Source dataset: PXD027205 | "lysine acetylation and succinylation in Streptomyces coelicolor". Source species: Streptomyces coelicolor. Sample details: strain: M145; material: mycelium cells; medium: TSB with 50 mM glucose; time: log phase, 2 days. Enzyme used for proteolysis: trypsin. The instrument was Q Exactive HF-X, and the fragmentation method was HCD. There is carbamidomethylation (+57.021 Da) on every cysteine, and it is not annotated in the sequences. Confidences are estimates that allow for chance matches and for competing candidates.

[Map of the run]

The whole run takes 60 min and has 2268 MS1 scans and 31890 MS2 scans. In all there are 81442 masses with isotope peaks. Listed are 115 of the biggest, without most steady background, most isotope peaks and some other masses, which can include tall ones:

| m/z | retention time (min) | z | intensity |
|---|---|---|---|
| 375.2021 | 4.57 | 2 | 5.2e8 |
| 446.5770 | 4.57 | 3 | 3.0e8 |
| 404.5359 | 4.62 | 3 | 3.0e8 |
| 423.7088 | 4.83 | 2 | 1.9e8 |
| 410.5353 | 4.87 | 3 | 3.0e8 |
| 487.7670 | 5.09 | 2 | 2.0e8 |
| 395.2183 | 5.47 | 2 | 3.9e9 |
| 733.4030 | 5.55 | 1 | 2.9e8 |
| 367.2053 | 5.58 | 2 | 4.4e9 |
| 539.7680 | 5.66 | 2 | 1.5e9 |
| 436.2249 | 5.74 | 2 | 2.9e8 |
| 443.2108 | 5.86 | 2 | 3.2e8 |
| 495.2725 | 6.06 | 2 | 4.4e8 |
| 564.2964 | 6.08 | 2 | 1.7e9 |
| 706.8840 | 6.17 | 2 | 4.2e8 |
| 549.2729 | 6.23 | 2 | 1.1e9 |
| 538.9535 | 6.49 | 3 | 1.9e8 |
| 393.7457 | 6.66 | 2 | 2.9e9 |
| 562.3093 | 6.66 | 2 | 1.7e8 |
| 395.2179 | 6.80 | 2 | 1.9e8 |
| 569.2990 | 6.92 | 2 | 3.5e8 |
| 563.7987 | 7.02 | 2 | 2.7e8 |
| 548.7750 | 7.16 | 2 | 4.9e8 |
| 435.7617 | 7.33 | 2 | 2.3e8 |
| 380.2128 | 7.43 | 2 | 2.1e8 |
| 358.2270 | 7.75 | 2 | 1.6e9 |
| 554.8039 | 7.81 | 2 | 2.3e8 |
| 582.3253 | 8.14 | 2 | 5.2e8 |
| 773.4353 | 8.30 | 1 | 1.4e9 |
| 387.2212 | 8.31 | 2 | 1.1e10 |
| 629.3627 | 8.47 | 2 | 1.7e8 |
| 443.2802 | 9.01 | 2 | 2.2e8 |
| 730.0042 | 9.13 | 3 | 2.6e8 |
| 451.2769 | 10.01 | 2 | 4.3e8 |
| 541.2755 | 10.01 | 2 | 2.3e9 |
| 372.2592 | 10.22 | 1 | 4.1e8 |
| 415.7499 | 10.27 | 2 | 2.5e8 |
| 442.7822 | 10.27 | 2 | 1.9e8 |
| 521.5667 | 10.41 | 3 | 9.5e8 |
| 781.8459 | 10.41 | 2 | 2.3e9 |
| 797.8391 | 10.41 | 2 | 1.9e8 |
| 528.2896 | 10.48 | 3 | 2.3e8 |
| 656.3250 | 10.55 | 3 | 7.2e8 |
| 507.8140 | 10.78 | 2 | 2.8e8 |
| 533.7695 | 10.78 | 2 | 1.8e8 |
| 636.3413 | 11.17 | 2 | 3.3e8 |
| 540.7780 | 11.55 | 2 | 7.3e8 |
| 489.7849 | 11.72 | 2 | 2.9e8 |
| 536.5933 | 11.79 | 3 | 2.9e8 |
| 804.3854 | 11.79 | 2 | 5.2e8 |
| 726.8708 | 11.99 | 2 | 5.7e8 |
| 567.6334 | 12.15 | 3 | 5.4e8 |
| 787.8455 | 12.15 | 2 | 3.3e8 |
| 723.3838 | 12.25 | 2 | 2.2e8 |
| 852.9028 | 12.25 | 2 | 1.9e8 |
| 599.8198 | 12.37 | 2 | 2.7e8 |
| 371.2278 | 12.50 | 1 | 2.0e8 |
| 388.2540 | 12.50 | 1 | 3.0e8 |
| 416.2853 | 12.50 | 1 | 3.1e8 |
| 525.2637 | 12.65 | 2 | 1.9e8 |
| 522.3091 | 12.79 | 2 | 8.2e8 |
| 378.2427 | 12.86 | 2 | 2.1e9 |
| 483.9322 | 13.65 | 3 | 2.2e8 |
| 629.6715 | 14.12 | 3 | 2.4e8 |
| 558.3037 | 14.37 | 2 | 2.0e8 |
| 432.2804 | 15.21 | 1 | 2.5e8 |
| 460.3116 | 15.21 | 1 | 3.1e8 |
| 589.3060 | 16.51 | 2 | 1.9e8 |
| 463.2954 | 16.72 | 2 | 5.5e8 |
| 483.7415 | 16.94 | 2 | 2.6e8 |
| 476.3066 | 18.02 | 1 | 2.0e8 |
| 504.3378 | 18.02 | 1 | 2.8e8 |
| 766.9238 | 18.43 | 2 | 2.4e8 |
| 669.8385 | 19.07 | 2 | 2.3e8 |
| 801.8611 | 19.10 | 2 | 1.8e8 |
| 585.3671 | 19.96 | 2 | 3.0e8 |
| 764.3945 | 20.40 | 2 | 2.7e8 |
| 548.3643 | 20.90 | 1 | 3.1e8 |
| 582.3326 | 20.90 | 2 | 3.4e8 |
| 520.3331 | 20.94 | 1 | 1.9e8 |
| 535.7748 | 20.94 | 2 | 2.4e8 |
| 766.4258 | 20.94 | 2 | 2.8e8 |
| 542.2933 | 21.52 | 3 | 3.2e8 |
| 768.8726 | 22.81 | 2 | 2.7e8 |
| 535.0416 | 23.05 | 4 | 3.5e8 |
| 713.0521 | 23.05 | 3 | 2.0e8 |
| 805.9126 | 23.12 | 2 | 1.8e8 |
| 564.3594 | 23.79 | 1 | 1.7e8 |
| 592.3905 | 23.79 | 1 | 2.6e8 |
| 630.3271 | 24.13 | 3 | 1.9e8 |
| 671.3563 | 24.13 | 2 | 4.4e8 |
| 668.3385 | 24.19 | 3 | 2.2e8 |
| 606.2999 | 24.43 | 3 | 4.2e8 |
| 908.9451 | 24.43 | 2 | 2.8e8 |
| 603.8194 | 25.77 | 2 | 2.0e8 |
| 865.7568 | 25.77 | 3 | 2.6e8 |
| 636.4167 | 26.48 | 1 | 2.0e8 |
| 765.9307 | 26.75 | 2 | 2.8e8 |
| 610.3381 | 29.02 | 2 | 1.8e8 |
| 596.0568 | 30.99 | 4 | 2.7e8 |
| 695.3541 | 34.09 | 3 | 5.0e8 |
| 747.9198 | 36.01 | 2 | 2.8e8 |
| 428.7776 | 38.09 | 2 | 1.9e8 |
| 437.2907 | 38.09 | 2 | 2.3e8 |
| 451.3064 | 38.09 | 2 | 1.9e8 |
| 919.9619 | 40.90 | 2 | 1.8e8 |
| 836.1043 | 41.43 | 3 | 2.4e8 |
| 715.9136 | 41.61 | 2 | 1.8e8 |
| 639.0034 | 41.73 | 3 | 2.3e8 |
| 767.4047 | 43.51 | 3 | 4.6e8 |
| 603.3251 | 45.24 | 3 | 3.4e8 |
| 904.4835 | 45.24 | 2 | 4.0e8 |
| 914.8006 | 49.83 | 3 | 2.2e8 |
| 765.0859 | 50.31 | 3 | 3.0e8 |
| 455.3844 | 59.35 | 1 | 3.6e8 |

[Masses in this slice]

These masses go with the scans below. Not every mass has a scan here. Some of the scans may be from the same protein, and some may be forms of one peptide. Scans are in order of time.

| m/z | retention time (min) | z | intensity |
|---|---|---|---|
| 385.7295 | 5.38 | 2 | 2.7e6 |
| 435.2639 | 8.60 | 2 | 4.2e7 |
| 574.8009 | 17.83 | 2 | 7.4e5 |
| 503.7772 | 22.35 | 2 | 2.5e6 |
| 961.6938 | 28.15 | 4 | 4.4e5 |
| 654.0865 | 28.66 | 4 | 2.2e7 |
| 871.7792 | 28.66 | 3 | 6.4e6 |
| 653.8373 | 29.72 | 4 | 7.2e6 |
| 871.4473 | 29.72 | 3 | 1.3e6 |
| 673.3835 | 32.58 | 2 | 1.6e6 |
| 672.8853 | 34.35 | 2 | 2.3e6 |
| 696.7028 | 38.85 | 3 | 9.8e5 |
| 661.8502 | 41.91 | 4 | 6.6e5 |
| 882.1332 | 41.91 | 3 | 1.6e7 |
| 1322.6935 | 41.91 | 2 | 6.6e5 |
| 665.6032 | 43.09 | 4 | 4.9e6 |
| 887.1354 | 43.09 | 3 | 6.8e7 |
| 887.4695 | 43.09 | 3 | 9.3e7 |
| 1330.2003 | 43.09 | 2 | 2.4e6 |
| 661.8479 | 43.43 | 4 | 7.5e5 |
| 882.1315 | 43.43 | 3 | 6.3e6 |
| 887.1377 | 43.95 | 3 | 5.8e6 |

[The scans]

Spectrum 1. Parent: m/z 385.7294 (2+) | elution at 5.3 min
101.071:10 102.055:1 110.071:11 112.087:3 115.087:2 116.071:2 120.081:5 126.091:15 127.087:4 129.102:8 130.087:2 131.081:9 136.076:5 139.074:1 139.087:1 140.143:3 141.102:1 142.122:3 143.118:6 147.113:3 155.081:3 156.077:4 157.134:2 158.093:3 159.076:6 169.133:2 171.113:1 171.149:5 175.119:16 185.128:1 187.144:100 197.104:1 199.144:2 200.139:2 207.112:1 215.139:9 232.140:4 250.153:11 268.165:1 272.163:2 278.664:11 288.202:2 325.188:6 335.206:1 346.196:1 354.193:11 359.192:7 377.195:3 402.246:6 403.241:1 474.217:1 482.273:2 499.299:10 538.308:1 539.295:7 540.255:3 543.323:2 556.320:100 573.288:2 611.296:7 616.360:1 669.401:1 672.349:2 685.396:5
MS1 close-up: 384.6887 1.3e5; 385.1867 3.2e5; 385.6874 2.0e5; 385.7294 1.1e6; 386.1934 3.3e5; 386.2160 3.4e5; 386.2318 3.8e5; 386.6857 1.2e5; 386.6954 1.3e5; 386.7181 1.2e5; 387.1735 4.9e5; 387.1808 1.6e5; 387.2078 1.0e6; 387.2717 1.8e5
Peak identities: 175.119 -> y1; 232.140 -> y2; 402.246 -> y3; 499.299 -> y4; 250.153 -> y4^2; 556.320 -> y5; 278.664 -> y5^2; 669.401 -> y6; 335.206 -> y6^2; 215.139 -> b2; 272.163 -> b3; 158.093 -> y1-NH3; 482.273 -> y4-NH3; 539.295 -> y5-NH3; 187.144 -> a2; 127.087 -> GP-CO internal; 155.081 -> GP internal; 171.113 -> LG internal; 268.165 -> PK(ac) internal; 325.188 -> GPK(ac) internal; 112.087 -> imm. R-NH3; 126.091 -> imm. K(ac)-NH3; 143.118 -> imm. K(ac)
Putative peptide: TLGPK(ac)GR (75%); else TIGPK(ac)GR (25%)
Protein: Chaperonin GroEL 1 (groEL1, P40171) (or a close relative)

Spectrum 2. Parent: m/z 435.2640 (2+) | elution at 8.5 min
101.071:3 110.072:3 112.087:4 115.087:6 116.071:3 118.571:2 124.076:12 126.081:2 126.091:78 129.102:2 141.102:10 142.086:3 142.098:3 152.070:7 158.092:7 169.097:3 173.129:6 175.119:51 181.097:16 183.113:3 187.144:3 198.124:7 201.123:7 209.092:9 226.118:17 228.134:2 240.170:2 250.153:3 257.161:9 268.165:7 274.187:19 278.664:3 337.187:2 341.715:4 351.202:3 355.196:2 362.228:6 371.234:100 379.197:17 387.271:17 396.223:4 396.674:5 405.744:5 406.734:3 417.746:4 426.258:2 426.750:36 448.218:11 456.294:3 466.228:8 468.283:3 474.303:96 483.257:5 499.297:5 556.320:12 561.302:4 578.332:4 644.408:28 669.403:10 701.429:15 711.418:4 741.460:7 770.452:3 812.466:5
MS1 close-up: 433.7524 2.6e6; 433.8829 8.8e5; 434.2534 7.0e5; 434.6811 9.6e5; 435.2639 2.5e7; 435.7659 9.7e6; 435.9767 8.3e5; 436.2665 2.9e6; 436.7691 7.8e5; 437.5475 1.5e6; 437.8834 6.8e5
Peak identities: 175.119 -> y1; 499.297 -> y4; 250.153 -> y4^2; 556.320 -> y5; 278.664 -> y5^2; 669.403 -> y6; 770.452 -> y7; 201.123 -> b2; 468.283 -> b5; 158.092 -> y1-NH3; 183.113 -> b2-H2O; 173.129 -> a2; 426.258 -> parent-H2O^2; 426.750 -> parent-NH3^2; 268.165 -> IGP internal; 112.087 -> imm. R-NH3; 126.091 -> imm. K(ac)-NH3
Putative peptide: VTIGPK(ac)GR (50%); else VTLGPK(ac)GR (50%)
Protein: Chaperonin GroEL 1 (groEL1, P40171) (or a close relative)

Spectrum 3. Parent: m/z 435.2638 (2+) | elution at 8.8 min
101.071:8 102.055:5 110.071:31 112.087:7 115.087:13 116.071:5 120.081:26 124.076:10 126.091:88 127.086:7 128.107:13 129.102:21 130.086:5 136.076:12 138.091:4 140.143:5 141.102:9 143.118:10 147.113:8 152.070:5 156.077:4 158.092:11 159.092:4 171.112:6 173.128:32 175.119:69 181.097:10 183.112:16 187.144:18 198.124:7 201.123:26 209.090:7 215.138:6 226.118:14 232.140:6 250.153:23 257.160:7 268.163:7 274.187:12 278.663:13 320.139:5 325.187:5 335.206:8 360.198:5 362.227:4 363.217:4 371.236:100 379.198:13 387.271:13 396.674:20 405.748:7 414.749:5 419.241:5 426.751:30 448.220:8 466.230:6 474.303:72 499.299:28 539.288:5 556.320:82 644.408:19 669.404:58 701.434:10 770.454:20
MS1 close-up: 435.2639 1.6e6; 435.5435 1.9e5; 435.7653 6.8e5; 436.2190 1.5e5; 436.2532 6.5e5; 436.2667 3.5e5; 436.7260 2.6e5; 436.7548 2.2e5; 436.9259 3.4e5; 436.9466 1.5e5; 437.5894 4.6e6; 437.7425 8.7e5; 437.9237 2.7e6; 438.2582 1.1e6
Peak identities: 175.119 -> y1; 232.140 -> y2; 499.299 -> y4; 250.153 -> y4^2; 556.320 -> y5; 278.663 -> y5^2; 669.404 -> y6; 335.206 -> y6^2; 770.454 -> y7; 201.123 -> b2; 158.092 -> y1-NH3; 539.288 -> y5-NH3; 183.112 -> b2-H2O; 173.128 -> a2; 426.751 -> parent-NH3^2; 171.112 -> IG internal; 187.144 -> TI-CO internal; 215.138 -> TI internal; 268.163 -> PK(ac) internal; 325.187 -> GPK(ac) internal; 112.087 -> imm. R-NH3; 126.091 -> imm. K(ac)-NH3; 143.118 -> imm. K(ac)
Putative peptide: VTIGPK(ac)GR (50%); else VTLGPK(ac)GR (50%)
Protein: Chaperonin GroEL 1 (groEL1, P40171) (or a close relative)

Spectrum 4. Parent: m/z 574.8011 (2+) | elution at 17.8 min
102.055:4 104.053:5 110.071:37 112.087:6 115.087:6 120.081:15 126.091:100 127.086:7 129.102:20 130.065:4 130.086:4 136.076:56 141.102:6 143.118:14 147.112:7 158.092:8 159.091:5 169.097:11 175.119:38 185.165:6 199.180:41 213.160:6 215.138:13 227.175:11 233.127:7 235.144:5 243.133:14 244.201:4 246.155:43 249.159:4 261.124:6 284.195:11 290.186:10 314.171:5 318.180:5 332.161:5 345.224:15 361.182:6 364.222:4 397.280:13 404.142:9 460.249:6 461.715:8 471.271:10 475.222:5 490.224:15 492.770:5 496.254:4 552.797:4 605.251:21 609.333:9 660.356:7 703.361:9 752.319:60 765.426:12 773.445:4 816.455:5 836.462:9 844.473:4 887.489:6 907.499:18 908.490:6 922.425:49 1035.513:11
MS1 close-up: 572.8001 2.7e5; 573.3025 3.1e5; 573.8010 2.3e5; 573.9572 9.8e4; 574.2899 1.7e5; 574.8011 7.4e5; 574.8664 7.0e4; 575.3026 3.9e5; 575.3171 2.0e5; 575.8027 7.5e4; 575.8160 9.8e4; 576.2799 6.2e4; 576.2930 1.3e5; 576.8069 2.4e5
Peak identities: 175.119 -> y1; 246.155 -> y2; 361.182 -> y3; 490.224 -> y4; 605.251 -> y5; 752.319 -> y6; 922.425 -> y7; 461.715 -> y7^2; 1035.513 -> y8; 227.175 -> b2; 397.280 -> b3; 158.092 -> y1-NH3; 199.180 -> a2; 102.055 -> imm. E; 112.087 -> imm. R-NH3; 120.081 -> imm. F; 126.091 -> imm. K(ac)-NH3; 143.118 -> imm. K(ac)
Putative peptide: ILK(ac)FDEDAR (99%)
Protein: Chaperonin GroEL 1 (groEL1, P40171)

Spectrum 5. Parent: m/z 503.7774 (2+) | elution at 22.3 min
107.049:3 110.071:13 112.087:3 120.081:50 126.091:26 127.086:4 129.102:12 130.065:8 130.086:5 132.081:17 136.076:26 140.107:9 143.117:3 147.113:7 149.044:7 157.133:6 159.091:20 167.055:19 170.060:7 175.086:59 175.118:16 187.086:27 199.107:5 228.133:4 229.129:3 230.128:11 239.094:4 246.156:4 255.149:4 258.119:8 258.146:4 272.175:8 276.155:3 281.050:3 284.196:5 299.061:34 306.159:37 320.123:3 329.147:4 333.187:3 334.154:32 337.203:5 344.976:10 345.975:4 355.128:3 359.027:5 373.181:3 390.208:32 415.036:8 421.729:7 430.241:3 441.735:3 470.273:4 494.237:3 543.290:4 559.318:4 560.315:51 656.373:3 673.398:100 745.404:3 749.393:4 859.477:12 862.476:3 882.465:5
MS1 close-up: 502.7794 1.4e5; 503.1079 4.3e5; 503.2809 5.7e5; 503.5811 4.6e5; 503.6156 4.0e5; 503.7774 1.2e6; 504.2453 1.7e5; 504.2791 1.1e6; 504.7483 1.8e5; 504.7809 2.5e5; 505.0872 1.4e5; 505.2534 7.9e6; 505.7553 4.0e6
Peak identities: 175.118 -> y1; 246.156 -> y2; 333.187 -> y3; 390.208 -> y4; 560.315 -> y5; 673.398 -> y6; 337.203 -> y6^2; 859.477 -> y7; 430.241 -> y7^2; 334.154 -> b2; 229.129 -> y2-NH3; 373.181 -> y4-NH3; 543.290 -> y5-NH3; 656.373 -> y6-NH3; 421.729 -> y7-NH3^2; 306.159 -> a2; 228.133 -> K(ac)G internal; 284.196 -> LK(ac) internal; 470.273 -> WLK(ac) internal; 112.087 -> imm. R-NH3; 120.081 -> imm. F; 126.091 -> imm. K(ac)-NH3; 143.117 -> imm. K(ac); 159.091 -> imm. W
Putative peptide: FWLK(ac)GSAR (99%)
Protein: Type I polyketide synthase (SCO6274, Q9EX53)

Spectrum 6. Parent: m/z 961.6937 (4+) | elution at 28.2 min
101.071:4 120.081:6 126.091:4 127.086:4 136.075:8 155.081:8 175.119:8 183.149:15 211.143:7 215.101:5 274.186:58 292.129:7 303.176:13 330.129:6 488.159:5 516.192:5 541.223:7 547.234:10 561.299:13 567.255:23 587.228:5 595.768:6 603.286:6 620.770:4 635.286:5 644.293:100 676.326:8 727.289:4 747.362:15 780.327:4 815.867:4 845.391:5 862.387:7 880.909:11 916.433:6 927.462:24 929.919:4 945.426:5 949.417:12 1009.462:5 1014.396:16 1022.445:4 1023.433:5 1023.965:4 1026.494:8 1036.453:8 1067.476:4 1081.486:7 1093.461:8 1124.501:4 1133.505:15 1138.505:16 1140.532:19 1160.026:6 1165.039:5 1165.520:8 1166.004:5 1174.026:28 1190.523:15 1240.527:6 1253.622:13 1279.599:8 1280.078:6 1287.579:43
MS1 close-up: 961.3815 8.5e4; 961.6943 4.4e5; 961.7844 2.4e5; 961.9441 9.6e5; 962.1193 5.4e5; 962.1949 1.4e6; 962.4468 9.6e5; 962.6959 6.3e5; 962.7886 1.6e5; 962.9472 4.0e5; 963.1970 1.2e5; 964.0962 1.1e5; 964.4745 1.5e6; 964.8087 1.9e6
Peak identities: 175.119 -> y1; 274.186 -> y2; 561.299 -> y5; 676.326 -> y6; 747.362 -> y7; 862.387 -> y8; 949.417 -> y9; 1036.453 -> y10; 1133.505 -> y11; 567.255 -> y11^2; 1190.523 -> y12; 595.768 -> y12^2; 1287.579 -> y13; 644.293 -> y13^2; 215.101 -> b2; 330.129 -> b3; 516.192 -> b5; 587.228 -> b6; 1023.965 -> b19^2; 1081.486 -> b20^2; 1138.505 -> b22^2; 1174.026 -> b23^2; 635.286 -> y13-H2O^2; 1022.445 -> b9-H2O; 1023.433 -> b9-NH3; 1165.520 -> b23-NH3^2; 127.086 -> PG-CO internal; 155.081 -> PG internal; 183.149 -> PL-CO internal; 211.143 -> PL internal; 541.223 -> PGPSSD internal; 120.081 -> imm. F; 126.091 -> imm. K(ac)-NH3
Putative peptide: VDDADAPWK(ac)VHAHGAFESADGGAPLPGPSSDADATDVR (99%)
Protein: Type I polyketide synthase (SCO6274, Q9EX53)

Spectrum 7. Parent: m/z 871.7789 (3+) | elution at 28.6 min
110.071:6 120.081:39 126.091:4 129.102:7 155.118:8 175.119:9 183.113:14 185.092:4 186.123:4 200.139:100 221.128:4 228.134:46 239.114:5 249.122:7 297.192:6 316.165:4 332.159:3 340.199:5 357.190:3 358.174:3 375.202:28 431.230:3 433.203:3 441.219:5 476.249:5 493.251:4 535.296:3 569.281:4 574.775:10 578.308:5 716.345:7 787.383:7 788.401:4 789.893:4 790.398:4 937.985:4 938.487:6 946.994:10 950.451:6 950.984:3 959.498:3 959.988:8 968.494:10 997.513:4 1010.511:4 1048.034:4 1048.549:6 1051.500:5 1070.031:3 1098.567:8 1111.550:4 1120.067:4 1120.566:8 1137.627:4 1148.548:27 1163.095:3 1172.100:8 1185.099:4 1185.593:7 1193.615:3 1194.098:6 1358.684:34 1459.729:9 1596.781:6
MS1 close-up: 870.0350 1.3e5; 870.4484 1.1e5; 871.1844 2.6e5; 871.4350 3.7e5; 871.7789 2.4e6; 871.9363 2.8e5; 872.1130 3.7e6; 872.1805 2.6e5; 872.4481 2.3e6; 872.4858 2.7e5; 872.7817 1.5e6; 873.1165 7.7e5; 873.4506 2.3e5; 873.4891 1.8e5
Peak identities: 175.119 -> y1; 441.219 -> y3; 569.281 -> y4; 716.345 -> y5; 787.383 -> y6; 950.451 -> y7; 1051.500 -> y8; 1148.548 -> y9; 574.775 -> y9^2; 1358.684 -> y11; 1459.729 -> y12; 1596.781 -> y13; 968.494 -> y16^2; 1120.067 -> y19^2; 228.134 -> b2; 375.202 -> b3; 476.249 -> b4; 789.893 -> y13-H2O^2; 959.498 -> y16-H2O^2; 959.988 -> y16-NH3^2; 1010.511 -> y17-NH3^2; 1111.550 -> y19-NH3^2; 357.190 -> b3-H2O; 358.174 -> b3-NH3; 200.139 -> a2; 221.128 -> FT-CO internal; 239.114 -> HT internal; 249.122 -> FT internal; 340.199 -> PAK(carb) internal; 578.308 -> PAK(carb)HT internal; 110.071 -> imm. H; 120.081 -> imm. F; 790.398 -> y13-H2O^2 13C; 1120.566 -> y19^2 13C
Putative peptide: NLFTTTPAK(carb)HTPLPTYAFQHER (75%); else something else (25%)
Protein: Type I polyketide synthase (SCO6274, Q9EX53), if the peptide is right

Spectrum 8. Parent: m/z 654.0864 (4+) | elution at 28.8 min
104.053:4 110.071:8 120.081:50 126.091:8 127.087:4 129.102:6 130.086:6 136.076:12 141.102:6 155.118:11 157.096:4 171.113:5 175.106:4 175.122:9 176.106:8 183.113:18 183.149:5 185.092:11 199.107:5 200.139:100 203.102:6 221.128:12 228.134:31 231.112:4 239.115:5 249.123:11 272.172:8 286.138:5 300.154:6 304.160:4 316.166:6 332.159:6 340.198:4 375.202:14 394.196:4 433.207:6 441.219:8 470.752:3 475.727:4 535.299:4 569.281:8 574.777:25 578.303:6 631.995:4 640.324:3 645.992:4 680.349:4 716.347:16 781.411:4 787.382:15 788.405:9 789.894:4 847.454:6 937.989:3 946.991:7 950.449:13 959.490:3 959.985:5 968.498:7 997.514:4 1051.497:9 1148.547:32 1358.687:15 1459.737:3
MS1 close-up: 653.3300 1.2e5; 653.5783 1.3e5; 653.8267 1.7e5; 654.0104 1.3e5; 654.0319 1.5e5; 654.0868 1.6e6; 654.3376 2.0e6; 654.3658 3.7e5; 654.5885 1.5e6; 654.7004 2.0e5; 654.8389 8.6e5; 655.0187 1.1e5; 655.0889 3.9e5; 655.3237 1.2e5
Peak identities: 175.122 -> y1; 304.160 -> y2; 441.219 -> y3; 569.281 -> y4; 716.347 -> y5; 787.382 -> y6; 394.196 -> y6^2; 950.449 -> y7; 475.727 -> y7^2; 1051.497 -> y8; 1148.547 -> y9; 574.777 -> y9^2; 1358.687 -> y11; 1459.737 -> y12; 968.498 -> y16^2; 645.992 -> y16^3; 228.134 -> b2; 375.202 -> b3; 789.894 -> y13-H2O^2; 959.490 -> y16-H2O^2; 959.985 -> y16-NH3^2; 200.139 -> a2; 171.113 -> TP-CO internal; 175.106 -> TT-CO internal; 185.092 -> TT-H2O internal; 199.107 -> TP internal; 203.102 -> TT internal; 221.128 -> FT-CO internal; 231.112 -> FT-H2O internal; 239.115 -> HT internal; 249.123 -> FT internal; 300.154 -> TTP internal; 340.198 -> PAK(carb) internal; 433.207 -> PTYA internal; 578.303 -> PAK(carb)HT internal; 110.071 -> imm. H; 120.081 -> imm. F; 136.076 -> imm. Y
Putative peptide: NLFTTTPAK(carb)HTPLPTYAFQHER (70%); else something else (30%)
Protein: Type I polyketide synthase (SCO6274, Q9EX53), if the peptide is right

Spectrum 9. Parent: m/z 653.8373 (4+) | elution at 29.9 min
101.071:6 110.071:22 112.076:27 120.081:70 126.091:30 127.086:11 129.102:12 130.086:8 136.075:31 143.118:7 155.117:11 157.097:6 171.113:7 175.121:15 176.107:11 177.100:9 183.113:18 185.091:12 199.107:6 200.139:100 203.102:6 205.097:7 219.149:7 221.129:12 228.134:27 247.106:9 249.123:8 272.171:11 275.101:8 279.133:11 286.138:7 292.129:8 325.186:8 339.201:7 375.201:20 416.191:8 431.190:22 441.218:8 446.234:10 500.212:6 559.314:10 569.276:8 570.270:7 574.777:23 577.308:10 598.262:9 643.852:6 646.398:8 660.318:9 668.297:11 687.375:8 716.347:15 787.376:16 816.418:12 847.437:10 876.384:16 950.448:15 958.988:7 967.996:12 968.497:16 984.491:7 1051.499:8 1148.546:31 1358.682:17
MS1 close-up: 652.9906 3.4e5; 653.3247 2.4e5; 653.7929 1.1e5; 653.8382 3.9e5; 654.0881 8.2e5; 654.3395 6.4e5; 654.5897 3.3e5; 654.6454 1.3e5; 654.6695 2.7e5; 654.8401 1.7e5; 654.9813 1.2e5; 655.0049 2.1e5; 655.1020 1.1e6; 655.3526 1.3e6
Peak identities: 175.121 -> y1; 441.218 -> y3; 569.276 -> y4; 716.347 -> y5; 787.376 -> y6; 950.448 -> y7; 1051.499 -> y8; 1148.546 -> y9; 574.777 -> y9^2; 1358.682 -> y11; 967.996 -> y16^2; 228.134 -> b2; 375.201 -> b3; 577.308 -> b5; 958.988 -> y16-H2O^2; 200.139 -> a2; 171.113 -> TP-CO internal; 185.091 -> TT-H2O internal; 199.107 -> TP internal; 203.102 -> TT internal; 221.129 -> FT-CO internal; 249.123 -> FT internal; 339.201 -> PAK(ac) internal; 101.071 -> imm. Q; 110.071 -> imm. H; 120.081 -> imm. F; 126.091 -> imm. K(ac)-NH3; 136.075 -> imm. Y; 143.118 -> imm. K(ac); 968.497 -> y16^2 13C
Putative peptide: NLFTTTPAK(ac)HTPLPTYAFQHER (99%)
Protein: Type I polyketide synthase (SCO6274, Q9EX53)

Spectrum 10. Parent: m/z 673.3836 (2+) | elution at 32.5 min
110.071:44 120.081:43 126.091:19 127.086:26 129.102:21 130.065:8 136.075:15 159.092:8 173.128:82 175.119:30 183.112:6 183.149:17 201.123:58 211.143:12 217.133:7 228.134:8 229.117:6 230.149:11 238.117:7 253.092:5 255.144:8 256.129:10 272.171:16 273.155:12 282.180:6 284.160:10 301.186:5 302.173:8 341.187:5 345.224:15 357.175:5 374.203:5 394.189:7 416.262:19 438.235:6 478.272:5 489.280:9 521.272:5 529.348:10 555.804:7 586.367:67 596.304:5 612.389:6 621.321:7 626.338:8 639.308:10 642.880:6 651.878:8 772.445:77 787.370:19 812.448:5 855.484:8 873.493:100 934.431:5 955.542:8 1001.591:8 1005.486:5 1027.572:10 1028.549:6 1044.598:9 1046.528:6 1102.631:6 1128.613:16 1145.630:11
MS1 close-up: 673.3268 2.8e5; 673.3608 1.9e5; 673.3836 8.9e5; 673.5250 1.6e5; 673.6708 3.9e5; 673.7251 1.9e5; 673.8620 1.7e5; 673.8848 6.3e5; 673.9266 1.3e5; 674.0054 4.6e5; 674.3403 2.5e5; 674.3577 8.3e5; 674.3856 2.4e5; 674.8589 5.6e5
Peak identities: 175.119 -> y1; 345.224 -> y3; 416.262 -> y4; 529.348 -> y5; 586.367 -> y6; 772.445 -> y7; 873.493 -> y8; 201.123 -> b2; 302.173 -> b3; 855.484 -> y8-H2O; 183.112 -> b2-H2O; 284.160 -> b3-H2O; 173.128 -> a2; 126.091 -> imm. K(ac)-NH3; 159.092 -> imm. W
Putative peptide: SLTK(ac)TWGLAGLR with an M+1 precursor (90%)
Protein: Aminotransferase (SCO1859, Q93RW7)

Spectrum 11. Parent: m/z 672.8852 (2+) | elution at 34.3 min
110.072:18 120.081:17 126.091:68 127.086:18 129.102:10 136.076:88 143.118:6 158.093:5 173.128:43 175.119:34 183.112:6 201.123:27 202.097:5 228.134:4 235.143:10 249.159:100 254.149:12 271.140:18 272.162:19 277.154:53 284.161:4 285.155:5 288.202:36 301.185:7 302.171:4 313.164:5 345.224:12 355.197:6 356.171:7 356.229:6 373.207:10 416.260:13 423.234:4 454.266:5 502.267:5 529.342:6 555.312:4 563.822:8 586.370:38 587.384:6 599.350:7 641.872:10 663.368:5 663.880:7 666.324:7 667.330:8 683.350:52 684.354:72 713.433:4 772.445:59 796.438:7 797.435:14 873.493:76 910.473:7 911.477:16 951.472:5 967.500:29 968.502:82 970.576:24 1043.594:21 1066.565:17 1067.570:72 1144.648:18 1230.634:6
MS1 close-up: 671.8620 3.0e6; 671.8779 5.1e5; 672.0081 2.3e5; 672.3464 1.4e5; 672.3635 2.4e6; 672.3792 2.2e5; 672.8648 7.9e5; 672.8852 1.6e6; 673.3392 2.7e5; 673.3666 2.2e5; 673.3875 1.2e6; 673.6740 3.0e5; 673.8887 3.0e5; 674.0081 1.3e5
Peak identities: 175.119 -> y1; 288.202 -> y2; 345.224 -> y3; 416.260 -> y4; 529.342 -> y5; 586.370 -> y6; 772.445 -> y7; 873.493 -> y8; 1043.594 -> y9; 1144.648 -> y10; 201.123 -> b2; 302.171 -> b3; 158.093 -> y1-NH3; 563.822 -> y10-H2O^2; 183.112 -> b2-H2O; 284.161 -> b3-H2O; 454.266 -> b4-H2O; 555.312 -> b5-H2O; 173.128 -> a2; 663.880 -> parent-H2O^2; 355.197 -> TK(ac)T-H2O internal; 373.207 -> TK(ac)T internal; 126.091 -> imm. K(ac)-NH3; 143.118 -> imm. K(ac)
Putative peptide: SLTK(ac)TWGLAGLR (99%)
Protein: Aminotransferase (SCO1859, Q93RW7)

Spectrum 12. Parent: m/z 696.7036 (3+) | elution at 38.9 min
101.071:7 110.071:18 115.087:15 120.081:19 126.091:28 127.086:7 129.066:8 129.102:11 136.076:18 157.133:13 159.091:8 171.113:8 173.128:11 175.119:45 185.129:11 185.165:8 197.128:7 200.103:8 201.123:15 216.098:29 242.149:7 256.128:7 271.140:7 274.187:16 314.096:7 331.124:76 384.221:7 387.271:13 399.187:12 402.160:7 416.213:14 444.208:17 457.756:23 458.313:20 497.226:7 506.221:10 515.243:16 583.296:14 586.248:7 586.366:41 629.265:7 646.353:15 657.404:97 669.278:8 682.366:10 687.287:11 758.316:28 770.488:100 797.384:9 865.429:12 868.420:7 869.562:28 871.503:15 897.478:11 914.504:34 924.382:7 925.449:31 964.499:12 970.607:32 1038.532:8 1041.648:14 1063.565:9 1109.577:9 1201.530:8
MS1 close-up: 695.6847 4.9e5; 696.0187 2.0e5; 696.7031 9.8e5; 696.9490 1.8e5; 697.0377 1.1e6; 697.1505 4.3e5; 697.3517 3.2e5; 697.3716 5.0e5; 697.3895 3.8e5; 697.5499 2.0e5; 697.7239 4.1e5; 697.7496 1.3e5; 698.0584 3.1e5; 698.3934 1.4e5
Peak identities: 175.119 -> y1; 274.187 -> y2; 387.271 -> y3; 458.313 -> y4; 586.366 -> y5; 657.404 -> y6; 770.488 -> y7; 869.562 -> y8; 970.607 -> y9; 1041.648 -> y10; 216.098 -> b2; 331.124 -> b3; 444.208 -> b4; 515.243 -> b5; 687.287 -> b7; 314.096 -> b3-NH3; 669.278 -> b7-H2O; 1201.530 -> b13-H2O; 416.213 -> a4; 129.066 -> AG internal; 157.133 -> IA-CO internal; 173.128 -> TV-CO internal; 185.129 -> IA internal; 200.103 -> AQ internal; 201.123 -> TV internal; 242.149 -> IAG internal; 271.140 -> AQA internal; 384.221 -> LAQA internal; 101.071 -> imm. Q
Putative peptide: TNDIAGDGTTTATVLAQALVR (99%)
Protein: Chaperonin GroEL 1 (groEL1, P40171)

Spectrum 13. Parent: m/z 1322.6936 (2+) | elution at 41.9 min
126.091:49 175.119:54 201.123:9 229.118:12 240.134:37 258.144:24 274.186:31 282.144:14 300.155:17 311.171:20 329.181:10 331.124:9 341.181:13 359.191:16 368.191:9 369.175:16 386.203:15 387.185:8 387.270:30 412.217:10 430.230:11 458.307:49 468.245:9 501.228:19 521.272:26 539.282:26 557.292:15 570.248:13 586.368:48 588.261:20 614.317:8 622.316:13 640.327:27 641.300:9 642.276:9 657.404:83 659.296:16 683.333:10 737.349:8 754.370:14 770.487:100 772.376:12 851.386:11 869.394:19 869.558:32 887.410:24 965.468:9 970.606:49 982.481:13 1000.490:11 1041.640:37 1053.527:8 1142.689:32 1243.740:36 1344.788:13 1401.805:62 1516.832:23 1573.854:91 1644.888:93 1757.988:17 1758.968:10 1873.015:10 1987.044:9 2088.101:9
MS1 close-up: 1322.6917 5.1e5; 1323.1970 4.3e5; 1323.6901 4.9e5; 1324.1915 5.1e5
Relative to scan 12, this peptide measures about 556.28 Da heavier. Recurring here: that scan's y3, y4, y5, y6, y7, y8, y9 and y10. Shifted by that mass: scan 12's b2 to 772.376 (b7 here), b3 to 887.410 (b8 here), b4 to 1000.490 (b9 here).
Peak identities: 175.119 -> y1; 274.186 -> y2; 387.270 -> y3; 458.307 -> y4; 586.368 -> y5; 657.404 -> y6; 770.487 -> y7; 869.558 -> y8; 970.606 -> y9; 1041.640 -> y10; 1142.689 -> y11; 1243.740 -> y12; 1344.788 -> y13; 1401.805 -> y14; 1516.832 -> y15; 1573.854 -> y16; 1644.888 -> y17; 1757.988 -> y18; 1873.015 -> y19; 1987.044 -> y20; 2088.101 -> y21; 229.118 -> b2; 300.155 -> b3; 557.292 -> b5; 772.376 -> b7; 887.410 -> b8; 1000.490 -> b9; 282.144 -> b3-H2O; 539.282 -> b5-H2O; 640.327 -> b6-H2O; 754.370 -> b7-H2O; 869.394 -> b8-H2O; 982.481 -> b9-H2O; 1053.527 -> b10-H2O; 201.123 -> a2; 240.134 -> TK(fo)-H2O internal; 258.144 -> TK(fo) internal; 311.171 -> ATK(fo)-H2O internal; 329.181 -> ATK(fo) internal; 331.124 -> TND internal; 341.181 -> TK(fo)T-H2O internal; 359.191 -> TK(fo)T internal; 430.230 -> ATK(fo)T internal
Putative peptide: EVATK(fo)TNDIAGDGTTTATVLAQALVR (90%)
Protein: Chaperonin GroEL 1 (groEL1, P40171)

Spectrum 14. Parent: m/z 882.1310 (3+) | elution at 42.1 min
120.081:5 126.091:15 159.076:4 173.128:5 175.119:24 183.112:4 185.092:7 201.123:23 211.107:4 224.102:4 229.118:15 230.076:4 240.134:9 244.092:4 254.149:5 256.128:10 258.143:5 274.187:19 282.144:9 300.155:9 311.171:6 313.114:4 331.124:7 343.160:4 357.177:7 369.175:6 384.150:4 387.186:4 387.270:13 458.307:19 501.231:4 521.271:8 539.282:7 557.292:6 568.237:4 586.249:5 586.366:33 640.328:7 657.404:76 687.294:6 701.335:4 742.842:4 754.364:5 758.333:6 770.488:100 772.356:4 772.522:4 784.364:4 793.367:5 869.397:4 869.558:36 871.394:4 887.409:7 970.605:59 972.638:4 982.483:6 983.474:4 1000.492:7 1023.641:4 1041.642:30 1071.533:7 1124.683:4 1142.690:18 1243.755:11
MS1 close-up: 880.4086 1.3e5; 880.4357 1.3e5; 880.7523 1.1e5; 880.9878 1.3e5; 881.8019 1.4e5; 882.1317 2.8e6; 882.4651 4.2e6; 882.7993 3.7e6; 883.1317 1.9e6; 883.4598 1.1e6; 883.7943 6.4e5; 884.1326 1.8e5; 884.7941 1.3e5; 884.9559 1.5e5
Same neutral mass as scan 13, at another charge and at about the same time. Recurring here: scan 13's y4, y5, y6, y7, y8, y9, y10 and y11.
Peak identities: 175.119 -> y1; 274.187 -> y2; 387.270 -> y3; 458.307 -> y4; 586.366 -> y5; 657.404 -> y6; 770.488 -> y7; 869.558 -> y8; 970.605 -> y9; 1041.642 -> y10; 1142.690 -> y11; 229.118 -> b2; 300.155 -> b3; 557.292 -> b5; 887.409 -> b8; 1000.492 -> b9; 1071.533 -> b10; 701.335 -> b14^2; 1124.683 -> y11-H2O; 211.107 -> b2-H2O; 282.144 -> b3-H2O; 539.282 -> b5-H2O; 640.328 -> b6-H2O; 869.397 -> b8-H2O; 982.483 -> b9-H2O; 983.474 -> b9-NH3; 742.842 -> b15-H2O^2; 793.367 -> b16-H2O^2; 201.123 -> a2; 159.076 -> GT internal; 230.076 -> ND internal; 240.134 -> TK(fo)-H2O internal; 244.092 -> AGD internal; 258.143 -> TK(fo) internal; 313.114 -> TND-H2O internal; 331.124 -> TND internal; 343.160 -> NDI internal; 357.177 -> DIAG internal
Putative peptide: EVATK(fo)TNDIAGDGTTTATVLAQALVR (90%)
Protein: Chaperonin GroEL 1 (groEL1, P40171)

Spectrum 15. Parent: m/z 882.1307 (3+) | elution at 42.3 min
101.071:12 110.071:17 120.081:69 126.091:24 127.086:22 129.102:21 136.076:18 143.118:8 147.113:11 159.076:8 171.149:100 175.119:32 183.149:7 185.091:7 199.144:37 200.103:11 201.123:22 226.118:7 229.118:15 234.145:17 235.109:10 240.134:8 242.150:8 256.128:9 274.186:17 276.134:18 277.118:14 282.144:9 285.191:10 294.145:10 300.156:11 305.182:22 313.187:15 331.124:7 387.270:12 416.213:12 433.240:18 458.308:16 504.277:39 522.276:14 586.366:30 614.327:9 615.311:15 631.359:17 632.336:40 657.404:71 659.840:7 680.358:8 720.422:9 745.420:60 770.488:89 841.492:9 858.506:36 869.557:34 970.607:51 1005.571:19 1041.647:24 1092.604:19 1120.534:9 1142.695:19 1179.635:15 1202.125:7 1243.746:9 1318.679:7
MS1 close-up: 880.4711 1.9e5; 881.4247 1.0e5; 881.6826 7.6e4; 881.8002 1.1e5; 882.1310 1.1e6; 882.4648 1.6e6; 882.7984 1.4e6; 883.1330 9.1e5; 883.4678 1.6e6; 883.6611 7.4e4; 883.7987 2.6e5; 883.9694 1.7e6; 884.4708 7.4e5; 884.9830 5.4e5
The same precursor as scan 14 and at about the same time. Shared peaks include scan 14's y4, y5, y6, y7, y8, y9, y10 and y11.
Peak identities: 175.119 -> y1; 274.186 -> y2; 387.270 -> y3; 458.308 -> y4; 586.366 -> y5; 657.404 -> y6; 770.488 -> y7; 869.557 -> y8; 970.607 -> y9; 1041.647 -> y10; 1142.695 -> y11; 1243.746 -> y12; 229.118 -> b2; 300.156 -> b3; 282.144 -> b3-H2O; 201.123 -> a2; 242.150 -> IAG internal; 313.187 -> LAQ internal; 331.124 -> TND internal; 101.071 -> imm. Q
Putative peptide: EVATK(fo)TNDIAGDGTTTATVLAQALVR (85%); else something else (15%)
Protein: Chaperonin GroEL 1 (groEL1, P40171)

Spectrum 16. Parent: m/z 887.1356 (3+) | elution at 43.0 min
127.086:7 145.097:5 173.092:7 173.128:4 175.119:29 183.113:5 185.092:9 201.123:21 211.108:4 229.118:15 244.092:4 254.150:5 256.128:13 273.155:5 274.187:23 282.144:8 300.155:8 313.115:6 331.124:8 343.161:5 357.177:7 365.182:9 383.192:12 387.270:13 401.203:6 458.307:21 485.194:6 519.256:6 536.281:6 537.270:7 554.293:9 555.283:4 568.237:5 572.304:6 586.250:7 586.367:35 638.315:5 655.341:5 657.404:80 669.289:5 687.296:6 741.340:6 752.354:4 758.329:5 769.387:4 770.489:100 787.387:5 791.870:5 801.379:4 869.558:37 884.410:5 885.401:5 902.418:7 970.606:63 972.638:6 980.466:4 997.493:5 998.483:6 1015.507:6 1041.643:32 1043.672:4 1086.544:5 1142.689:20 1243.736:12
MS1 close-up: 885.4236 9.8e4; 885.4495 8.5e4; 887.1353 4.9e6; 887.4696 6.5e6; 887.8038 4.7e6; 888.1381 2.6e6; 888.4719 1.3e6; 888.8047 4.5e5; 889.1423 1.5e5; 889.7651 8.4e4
Compared with scan 13, the neutral mass is about 15.01 Da heavier. Recurring here: scan 13's y5, y6, y7, y8, y9, y10, y11 and y12. Shifted by that mass: that scan's b5 to 572.304, b7 to 787.387, b8 to 902.418, b9 to 1015.507.
Peak identities: 175.119 -> y1; 274.187 -> y2; 387.270 -> y3; 458.307 -> y4; 586.367 -> y5; 657.404 -> y6; 770.489 -> y7; 869.558 -> y8; 970.606 -> y9; 1041.643 -> y10; 1142.689 -> y11; 1243.736 -> y12; 229.118 -> b2; 300.155 -> b3; 401.203 -> b4; 572.304 -> b5; 787.387 -> b7; 902.418 -> b8; 1015.507 -> b9; 1086.544 -> b10; 211.108 -> b2-H2O; 282.144 -> b3-H2O; 383.192 -> b4-H2O; 554.293 -> b5-H2O; 555.283 -> b5-NH3; 655.341 -> b6-H2O; 769.387 -> b7-H2O; 884.410 -> b8-H2O; 885.401 -> b8-NH3; 997.493 -> b9-H2O; 998.483 -> b9-NH3; 201.123 -> a2; 145.097 -> AT-CO internal; 173.092 -> AT internal; 244.092 -> AGD internal; 273.155 -> TK(carb) internal; 313.115 -> TND-H2O internal; 331.124 -> TND internal; 343.161 -> NDI internal; 357.177 -> DIAG internal
Putative peptide: EVATK(carb)TNDIAGDGTTTATVLAQALVR (90%)
Protein: Chaperonin GroEL 1 (groEL1, P40171)

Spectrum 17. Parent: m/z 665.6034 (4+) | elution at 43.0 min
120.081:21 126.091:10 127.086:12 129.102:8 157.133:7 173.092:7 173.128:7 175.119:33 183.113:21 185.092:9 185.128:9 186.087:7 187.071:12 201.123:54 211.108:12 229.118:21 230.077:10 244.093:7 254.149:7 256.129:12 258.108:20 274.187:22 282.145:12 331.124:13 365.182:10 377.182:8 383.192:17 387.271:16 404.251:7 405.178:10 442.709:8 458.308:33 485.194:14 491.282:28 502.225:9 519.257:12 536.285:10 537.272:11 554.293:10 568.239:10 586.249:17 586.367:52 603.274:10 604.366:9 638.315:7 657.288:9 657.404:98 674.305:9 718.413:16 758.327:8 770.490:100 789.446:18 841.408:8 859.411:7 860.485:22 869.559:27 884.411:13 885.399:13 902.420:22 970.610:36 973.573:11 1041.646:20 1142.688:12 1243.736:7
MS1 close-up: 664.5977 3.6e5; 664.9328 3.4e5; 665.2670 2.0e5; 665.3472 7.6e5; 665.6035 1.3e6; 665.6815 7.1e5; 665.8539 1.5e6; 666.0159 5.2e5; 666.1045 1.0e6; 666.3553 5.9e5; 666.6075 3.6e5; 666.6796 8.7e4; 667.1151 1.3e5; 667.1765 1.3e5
The same neutral mass as scan 16, in a different charge state and at about the same time. Recurring here: scan 16's y5, y6, y7, y8, y9, y10, y11 and y12.
Peak identities: 175.119 -> y1; 274.187 -> y2; 387.271 -> y3; 458.308 -> y4; 586.367 -> y5; 657.404 -> y6; 770.490 -> y7; 869.559 -> y8; 970.610 -> y9; 1041.646 -> y10; 1142.688 -> y11; 1243.736 -> y12; 229.118 -> b2; 902.420 -> b8; 211.108 -> b2-H2O; 282.145 -> b3-H2O; 383.192 -> b4-H2O; 554.293 -> b5-H2O; 884.411 -> b8-H2O; 885.399 -> b8-NH3; 442.709 -> b8-H2O^2; 201.123 -> a2; 157.133 -> IA-CO internal; 173.092 -> AT internal; 185.128 -> IA internal; 230.077 -> ND internal; 244.093 -> AGD internal; 331.124 -> TND internal; 502.225 -> K(carb)TND internal
Putative peptide: EVATK(carb)TNDIAGDGTTTATVLAQALVR (90%)
Protein: Chaperonin GroEL 1 (groEL1, P40171)

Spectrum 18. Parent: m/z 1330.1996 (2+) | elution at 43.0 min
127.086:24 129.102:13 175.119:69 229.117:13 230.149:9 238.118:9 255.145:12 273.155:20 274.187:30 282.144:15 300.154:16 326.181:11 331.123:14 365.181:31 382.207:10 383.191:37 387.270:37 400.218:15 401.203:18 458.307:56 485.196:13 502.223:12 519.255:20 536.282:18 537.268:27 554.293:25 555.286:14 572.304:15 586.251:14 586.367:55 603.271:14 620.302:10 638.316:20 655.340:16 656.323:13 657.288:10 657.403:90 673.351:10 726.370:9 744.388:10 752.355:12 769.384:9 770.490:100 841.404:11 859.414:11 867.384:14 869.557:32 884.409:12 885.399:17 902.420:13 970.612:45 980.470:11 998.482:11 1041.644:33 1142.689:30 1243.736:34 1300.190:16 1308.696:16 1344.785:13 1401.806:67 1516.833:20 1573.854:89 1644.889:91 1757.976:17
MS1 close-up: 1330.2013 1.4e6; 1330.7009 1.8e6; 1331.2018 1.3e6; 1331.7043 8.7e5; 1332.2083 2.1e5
The same neutral mass as scan 17, at another charge and at about the same time. Recurring here: that scan's y5, y6, y7, y8, y9, y10, y11 and y12.
Peak identities: 175.119 -> y1; 274.187 -> y2; 387.270 -> y3; 458.307 -> y4; 586.367 -> y5; 657.403 -> y6; 770.490 -> y7; 869.557 -> y8; 970.612 -> y9; 1041.644 -> y10; 1142.689 -> y11; 1243.736 -> y12; 1344.785 -> y13; 1401.806 -> y14; 1516.833 -> y15; 1573.854 -> y16; 1644.889 -> y17; 1757.976 -> y18; 229.117 -> b2; 300.154 -> b3; 401.203 -> b4; 572.304 -> b5; 673.351 -> b6; 902.420 -> b8; 282.144 -> b3-H2O; 383.191 -> b4-H2O; 554.293 -> b5-H2O; 655.340 -> b6-H2O; 656.323 -> b6-NH3; 769.384 -> b7-H2O; 884.409 -> b8-H2O; 885.399 -> b8-NH3; 998.482 -> b9-NH3; 255.145 -> TK(carb)-H2O internal; 273.155 -> TK(carb) internal; 331.123 -> TND internal; 502.223 -> K(carb)TND internal
Putative peptide: EVATK(carb)TNDIAGDGTTTATVLAQALVR (90%)
Protein: Chaperonin GroEL 1 (groEL1, P40171)

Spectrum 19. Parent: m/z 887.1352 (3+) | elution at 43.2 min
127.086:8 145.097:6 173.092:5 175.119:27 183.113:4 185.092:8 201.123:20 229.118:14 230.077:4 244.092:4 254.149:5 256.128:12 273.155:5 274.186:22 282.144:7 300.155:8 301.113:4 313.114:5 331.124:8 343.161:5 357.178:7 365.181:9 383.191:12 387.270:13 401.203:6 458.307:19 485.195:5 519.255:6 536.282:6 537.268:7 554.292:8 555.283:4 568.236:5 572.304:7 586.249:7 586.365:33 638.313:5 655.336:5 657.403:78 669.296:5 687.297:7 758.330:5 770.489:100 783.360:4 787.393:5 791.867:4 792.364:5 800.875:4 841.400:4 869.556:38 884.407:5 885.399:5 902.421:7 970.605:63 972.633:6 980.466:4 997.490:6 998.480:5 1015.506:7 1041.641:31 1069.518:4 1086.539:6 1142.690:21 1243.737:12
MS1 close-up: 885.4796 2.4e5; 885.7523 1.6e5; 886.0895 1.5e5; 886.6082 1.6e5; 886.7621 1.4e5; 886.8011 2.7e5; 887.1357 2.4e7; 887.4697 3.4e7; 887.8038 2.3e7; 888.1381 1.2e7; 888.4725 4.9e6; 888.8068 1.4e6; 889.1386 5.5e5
The same neutral mass as scan 17, at another charge and at about the same time. Shared peaks include that scan's y5, y6, y7, y8, y9, y10, y11 and y12.
Peak identities: 175.119 -> y1; 274.186 -> y2; 387.270 -> y3; 458.307 -> y4; 586.365 -> y5; 657.403 -> y6; 770.489 -> y7; 869.556 -> y8; 970.605 -> y9; 1041.641 -> y10; 1142.690 -> y11; 1243.737 -> y12; 229.118 -> b2; 300.155 -> b3; 401.203 -> b4; 572.304 -> b5; 787.393 -> b7; 902.421 -> b8; 1015.506 -> b9; 1086.539 -> b10; 282.144 -> b3-H2O; 383.191 -> b4-H2O; 554.292 -> b5-H2O; 655.336 -> b6-H2O; 884.407 -> b8-H2O; 885.399 -> b8-NH3; 997.490 -> b9-H2O; 998.480 -> b9-NH3; 1069.518 -> b10-NH3; 800.875 -> b16-H2O^2; 201.123 -> a2; 145.097 -> AT-CO internal; 173.092 -> AT internal; 230.077 -> ND internal; 244.092 -> AGD internal; 273.155 -> TK(carb) internal; 301.113 -> AGDG internal; 313.114 -> TND-H2O internal; 331.124 -> TND internal; 343.161 -> NDI internal; 357.178 -> DIAG internal
Putative peptide: EVATK(carb)TNDIAGDGTTTATVLAQALVR (90%)
Protein: Chaperonin GroEL 1 (groEL1, P40171)

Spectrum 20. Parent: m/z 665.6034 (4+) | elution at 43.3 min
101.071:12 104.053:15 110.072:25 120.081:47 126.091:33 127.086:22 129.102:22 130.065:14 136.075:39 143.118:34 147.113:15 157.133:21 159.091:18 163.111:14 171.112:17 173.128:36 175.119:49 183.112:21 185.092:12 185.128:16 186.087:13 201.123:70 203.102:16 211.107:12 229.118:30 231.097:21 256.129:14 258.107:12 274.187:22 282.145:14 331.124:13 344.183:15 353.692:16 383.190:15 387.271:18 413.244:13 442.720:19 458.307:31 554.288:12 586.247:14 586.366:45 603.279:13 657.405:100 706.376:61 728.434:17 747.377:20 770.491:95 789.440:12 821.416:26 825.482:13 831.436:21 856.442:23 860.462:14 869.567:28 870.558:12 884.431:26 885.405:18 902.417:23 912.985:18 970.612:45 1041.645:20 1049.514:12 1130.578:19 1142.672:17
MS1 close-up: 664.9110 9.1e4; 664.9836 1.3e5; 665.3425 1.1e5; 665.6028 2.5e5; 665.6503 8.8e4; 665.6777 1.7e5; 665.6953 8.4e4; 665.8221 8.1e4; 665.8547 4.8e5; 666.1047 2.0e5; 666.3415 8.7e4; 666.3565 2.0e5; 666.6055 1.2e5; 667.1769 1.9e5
Peak identities: 175.119 -> y1; 274.187 -> y2; 387.271 -> y3; 458.307 -> y4; 586.366 -> y5; 657.405 -> y6; 770.491 -> y7; 869.567 -> y8; 970.612 -> y9; 1041.645 -> y10; 1142.672 -> y11; 229.118 -> b2; 211.107 -> b2-H2O; 282.145 -> b3-H2O; 383.190 -> b4-H2O; 554.288 -> b5-NH3; 201.123 -> a2; 331.124 -> TND internal; 101.071 -> imm. Q; 126.091 -> imm. K(ac)-NH3; 143.118 -> imm. K(ac)
Putative peptide: EVATK(ac)TNDIAGDGTTTATVLAQALVR with an M+1 precursor (65%); else EVATK(ac)TN(deam)DIAGDGTTTATVLAQALVR (25%)
Protein: Chaperonin GroEL 1 (groEL1, P40171)

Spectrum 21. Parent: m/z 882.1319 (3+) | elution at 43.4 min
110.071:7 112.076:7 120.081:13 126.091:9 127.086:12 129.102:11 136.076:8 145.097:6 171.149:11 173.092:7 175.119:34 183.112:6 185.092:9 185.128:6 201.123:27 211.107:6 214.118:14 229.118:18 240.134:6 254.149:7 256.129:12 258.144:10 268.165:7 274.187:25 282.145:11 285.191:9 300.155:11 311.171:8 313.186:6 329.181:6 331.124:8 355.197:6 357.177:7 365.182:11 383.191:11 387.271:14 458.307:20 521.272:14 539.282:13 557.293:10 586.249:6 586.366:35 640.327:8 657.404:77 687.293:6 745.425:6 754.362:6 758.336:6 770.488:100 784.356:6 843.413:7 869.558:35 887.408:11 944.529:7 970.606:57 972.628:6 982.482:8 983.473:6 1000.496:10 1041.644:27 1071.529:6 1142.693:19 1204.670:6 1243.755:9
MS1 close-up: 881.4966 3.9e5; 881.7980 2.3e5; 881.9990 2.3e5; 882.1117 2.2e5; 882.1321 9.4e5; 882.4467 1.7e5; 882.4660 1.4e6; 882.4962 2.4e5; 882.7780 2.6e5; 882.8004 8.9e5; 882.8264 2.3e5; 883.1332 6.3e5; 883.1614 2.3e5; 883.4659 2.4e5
The same neutral mass as scan 13, in a different charge state. Recurring here: scan 13's y4, y5, y6, y7, y8, y9, y10 and y11.
Peak identities: 175.119 -> y1; 274.187 -> y2; 387.271 -> y3; 458.307 -> y4; 586.366 -> y5; 657.404 -> y6; 770.488 -> y7; 869.558 -> y8; 970.606 -> y9; 1041.644 -> y10; 1142.693 -> y11; 229.118 -> b2; 300.155 -> b3; 557.293 -> b5; 887.408 -> b8; 1000.496 -> b9; 1071.529 -> b10; 211.107 -> b2-H2O; 282.145 -> b3-H2O; 383.191 -> b4-H2O; 539.282 -> b5-H2O; 640.327 -> b6-H2O; 982.482 -> b9-H2O; 983.473 -> b9-NH3; 201.123 -> a2; 145.097 -> AT-CO internal; 173.092 -> AT internal; 185.128 -> IA internal; 240.134 -> TK(fo)-H2O internal; 258.144 -> TK(fo) internal; 311.171 -> ATK(fo)-H2O internal; 313.186 -> LAQ internal; 329.181 -> ATK(fo) internal; 331.124 -> TND internal; 357.177 -> DIAG internal
Putative peptide: EVATK(fo)TNDIAGDGTTTATVLAQALVR (90%)
Protein: Chaperonin GroEL 1 (groEL1, P40171)

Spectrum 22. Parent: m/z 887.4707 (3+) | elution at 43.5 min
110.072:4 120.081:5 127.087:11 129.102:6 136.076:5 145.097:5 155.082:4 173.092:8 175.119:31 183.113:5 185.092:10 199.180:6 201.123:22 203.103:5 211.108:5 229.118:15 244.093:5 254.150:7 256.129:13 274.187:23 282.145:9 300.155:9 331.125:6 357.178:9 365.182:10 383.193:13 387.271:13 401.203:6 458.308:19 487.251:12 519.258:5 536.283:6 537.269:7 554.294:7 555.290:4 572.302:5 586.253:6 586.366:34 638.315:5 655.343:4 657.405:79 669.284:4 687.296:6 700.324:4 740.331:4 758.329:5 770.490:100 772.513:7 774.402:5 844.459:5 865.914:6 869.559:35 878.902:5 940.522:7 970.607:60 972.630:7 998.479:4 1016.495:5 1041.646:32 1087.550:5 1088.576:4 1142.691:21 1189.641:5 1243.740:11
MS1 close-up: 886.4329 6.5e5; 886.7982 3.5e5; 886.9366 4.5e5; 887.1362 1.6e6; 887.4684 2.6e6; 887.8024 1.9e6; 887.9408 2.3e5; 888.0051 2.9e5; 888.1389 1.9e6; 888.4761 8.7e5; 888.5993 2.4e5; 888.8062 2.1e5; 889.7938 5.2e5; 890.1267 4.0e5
Peak identities: 175.119 -> y1; 274.187 -> y2; 387.271 -> y3; 458.308 -> y4; 586.366 -> y5; 657.405 -> y6; 770.490 -> y7; 869.559 -> y8; 970.607 -> y9; 1041.646 -> y10; 1142.691 -> y11; 1243.740 -> y12; 229.118 -> b2; 300.155 -> b3; 401.203 -> b4; 211.108 -> b2-H2O; 282.145 -> b3-H2O; 383.193 -> b4-H2O; 201.123 -> a2; 145.097 -> AT-CO internal; 155.082 -> AT-H2O internal; 173.092 -> AT internal; 185.092 -> TT-H2O internal; 203.103 -> TT internal; 244.093 -> AGD internal; 331.125 -> TND internal; 357.178 -> DIAG internal; 487.251 -> TK(ac)TN internal
Putative peptide: EVATK(ac)TNDIAGDGTTTATVLAQALVR with an M+2 precursor (95%)
Protein: Chaperonin GroEL 1 (groEL1, P40171)

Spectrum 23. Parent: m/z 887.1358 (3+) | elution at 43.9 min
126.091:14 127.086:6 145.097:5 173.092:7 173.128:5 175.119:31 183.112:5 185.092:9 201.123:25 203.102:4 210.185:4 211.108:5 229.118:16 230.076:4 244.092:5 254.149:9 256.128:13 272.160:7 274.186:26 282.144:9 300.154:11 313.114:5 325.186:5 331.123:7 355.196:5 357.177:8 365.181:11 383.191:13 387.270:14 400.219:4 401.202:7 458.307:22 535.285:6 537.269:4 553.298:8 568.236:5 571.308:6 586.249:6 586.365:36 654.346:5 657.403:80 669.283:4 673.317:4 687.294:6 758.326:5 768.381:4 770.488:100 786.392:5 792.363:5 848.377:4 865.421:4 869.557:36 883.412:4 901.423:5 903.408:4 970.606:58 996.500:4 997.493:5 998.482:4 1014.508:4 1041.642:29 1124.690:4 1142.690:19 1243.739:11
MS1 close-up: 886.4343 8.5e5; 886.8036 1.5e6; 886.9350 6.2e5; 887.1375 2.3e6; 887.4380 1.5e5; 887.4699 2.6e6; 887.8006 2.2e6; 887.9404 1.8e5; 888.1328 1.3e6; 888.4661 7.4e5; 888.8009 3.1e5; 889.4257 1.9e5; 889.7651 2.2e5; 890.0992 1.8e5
Peak identities: 175.119 -> y1; 274.186 -> y2; 387.270 -> y3; 458.307 -> y4; 586.365 -> y5; 657.403 -> y6; 770.488 -> y7; 869.557 -> y8; 970.606 -> y9; 1041.642 -> y10; 1142.690 -> y11; 1243.739 -> y12; 229.118 -> b2; 300.154 -> b3; 401.202 -> b4; 571.308 -> b5; 786.392 -> b7; 901.423 -> b8; 1014.508 -> b9; 211.108 -> b2-H2O; 282.144 -> b3-H2O; 383.191 -> b4-H2O; 553.298 -> b5-H2O; 654.346 -> b6-H2O; 768.381 -> b7-H2O; 883.412 -> b8-H2O; 996.500 -> b9-H2O; 201.123 -> a2; 272.160 -> a3; 145.097 -> AT-CO internal; 173.092 -> AT internal; 185.092 -> TT-H2O internal; 203.102 -> TT internal; 230.076 -> ND internal; 244.092 -> AGD internal; 313.114 -> TND-H2O internal; 331.123 -> TND internal; 357.177 -> DIAG internal; 126.091 -> imm. K(ac)-NH3
Putative peptide: EVATK(ac)TNDIAGDGTTTATVLAQALVR with an M+1 precursor (99%)
Protein: Chaperonin GroEL 1 (groEL1, P40171)

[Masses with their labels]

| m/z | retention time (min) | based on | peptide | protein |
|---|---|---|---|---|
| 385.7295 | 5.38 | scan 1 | TLGPK(ac)GR (I or L uncertain) | groEL1 (or a close relative) |
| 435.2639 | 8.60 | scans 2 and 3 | VTIGPK(ac)GR (I or L uncertain) | groEL1 (or a close relative) |
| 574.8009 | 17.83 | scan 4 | ILK(ac)FDEDAR | groEL1 |
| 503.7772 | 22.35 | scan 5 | FWLK(ac)GSAR | Type I polyketide synthase (Q9EX53) |
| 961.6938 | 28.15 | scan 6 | VDDADAPWK(ac)VHAHGAFESADGGAPLPGPSSDADATDVR | Type I polyketide synthase (Q9EX53) |
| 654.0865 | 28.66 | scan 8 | NLFTTTPAK(carb)HTPLPTYAFQHER (uncertain) | Type I polyketide synthase (Q9EX53), if the peptide is right |
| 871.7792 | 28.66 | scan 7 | NLFTTTPAK(carb)HTPLPTYAFQHER (uncertain) | Type I polyketide synthase (Q9EX53), if the peptide is right |
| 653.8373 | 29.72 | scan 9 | NLFTTTPAK(ac)HTPLPTYAFQHER | Type I polyketide synthase (Q9EX53) |
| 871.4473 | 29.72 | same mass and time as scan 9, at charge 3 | NLFTTTPAK(ac)HTPLPTYAFQHER | Type I polyketide synthase (Q9EX53) |
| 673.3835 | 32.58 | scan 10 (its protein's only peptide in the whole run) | SLTK(ac)TWGLAGLR with an M+1 precursor | Aminotransferase (Q93RW7) (rests on one peptide) |
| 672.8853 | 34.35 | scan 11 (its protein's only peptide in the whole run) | SLTK(ac)TWGLAGLR | Aminotransferase (Q93RW7) (rests on one peptide) |
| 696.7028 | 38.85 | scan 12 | TNDIAGDGTTTATVLAQALVR | groEL1 |
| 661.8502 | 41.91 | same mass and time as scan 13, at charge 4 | EVATK(fo)TNDIAGDGTTTATVLAQALVR | groEL1 |
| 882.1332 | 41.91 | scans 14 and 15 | EVATK(fo)TNDIAGDGTTTATVLAQALVR | groEL1 |
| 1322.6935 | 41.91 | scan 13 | EVATK(fo)TNDIAGDGTTTATVLAQALVR | groEL1 |
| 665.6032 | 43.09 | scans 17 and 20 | EVATK(carb)TNDIAGDGTTTATVLAQALVR | groEL1 |
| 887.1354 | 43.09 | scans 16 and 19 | EVATK(carb)TNDIAGDGTTTATVLAQALVR | groEL1 |
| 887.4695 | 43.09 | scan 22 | EVATK(ac)TNDIAGDGTTTATVLAQALVR with an M+2 precursor | groEL1 |
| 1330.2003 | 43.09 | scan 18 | EVATK(carb)TNDIAGDGTTTATVLAQALVR | groEL1 |
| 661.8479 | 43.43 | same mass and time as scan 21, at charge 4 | EVATK(fo)TNDIAGDGTTTATVLAQALVR | groEL1 |
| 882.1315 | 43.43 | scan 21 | EVATK(fo)TNDIAGDGTTTATVLAQALVR | groEL1 |
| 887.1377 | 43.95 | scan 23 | EVATK(ac)TNDIAGDGTTTATVLAQALVR with an M+1 precursor | groEL1 |

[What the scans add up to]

- Scans 1, 2, 3, 4, 12, 13, 14, 15, 16, 17, 18, 19, 20, 21, 22 and 23: 5 peptides of Chaperonin GroEL 1 (groEL1, P40171). These scans cover residues 4-12, 28-35 and 75-100 of its 541 residues. 2 of the peptides could also come from a close relative.
- Scans 5, 6 and 9: 3 peptides of Type I polyketide synthase (SCO6274, Q9EX53). These scans cover residues 2648-2677 and 2792-2829 of its 3576 residues. Scans 7 and 8 may belong here too.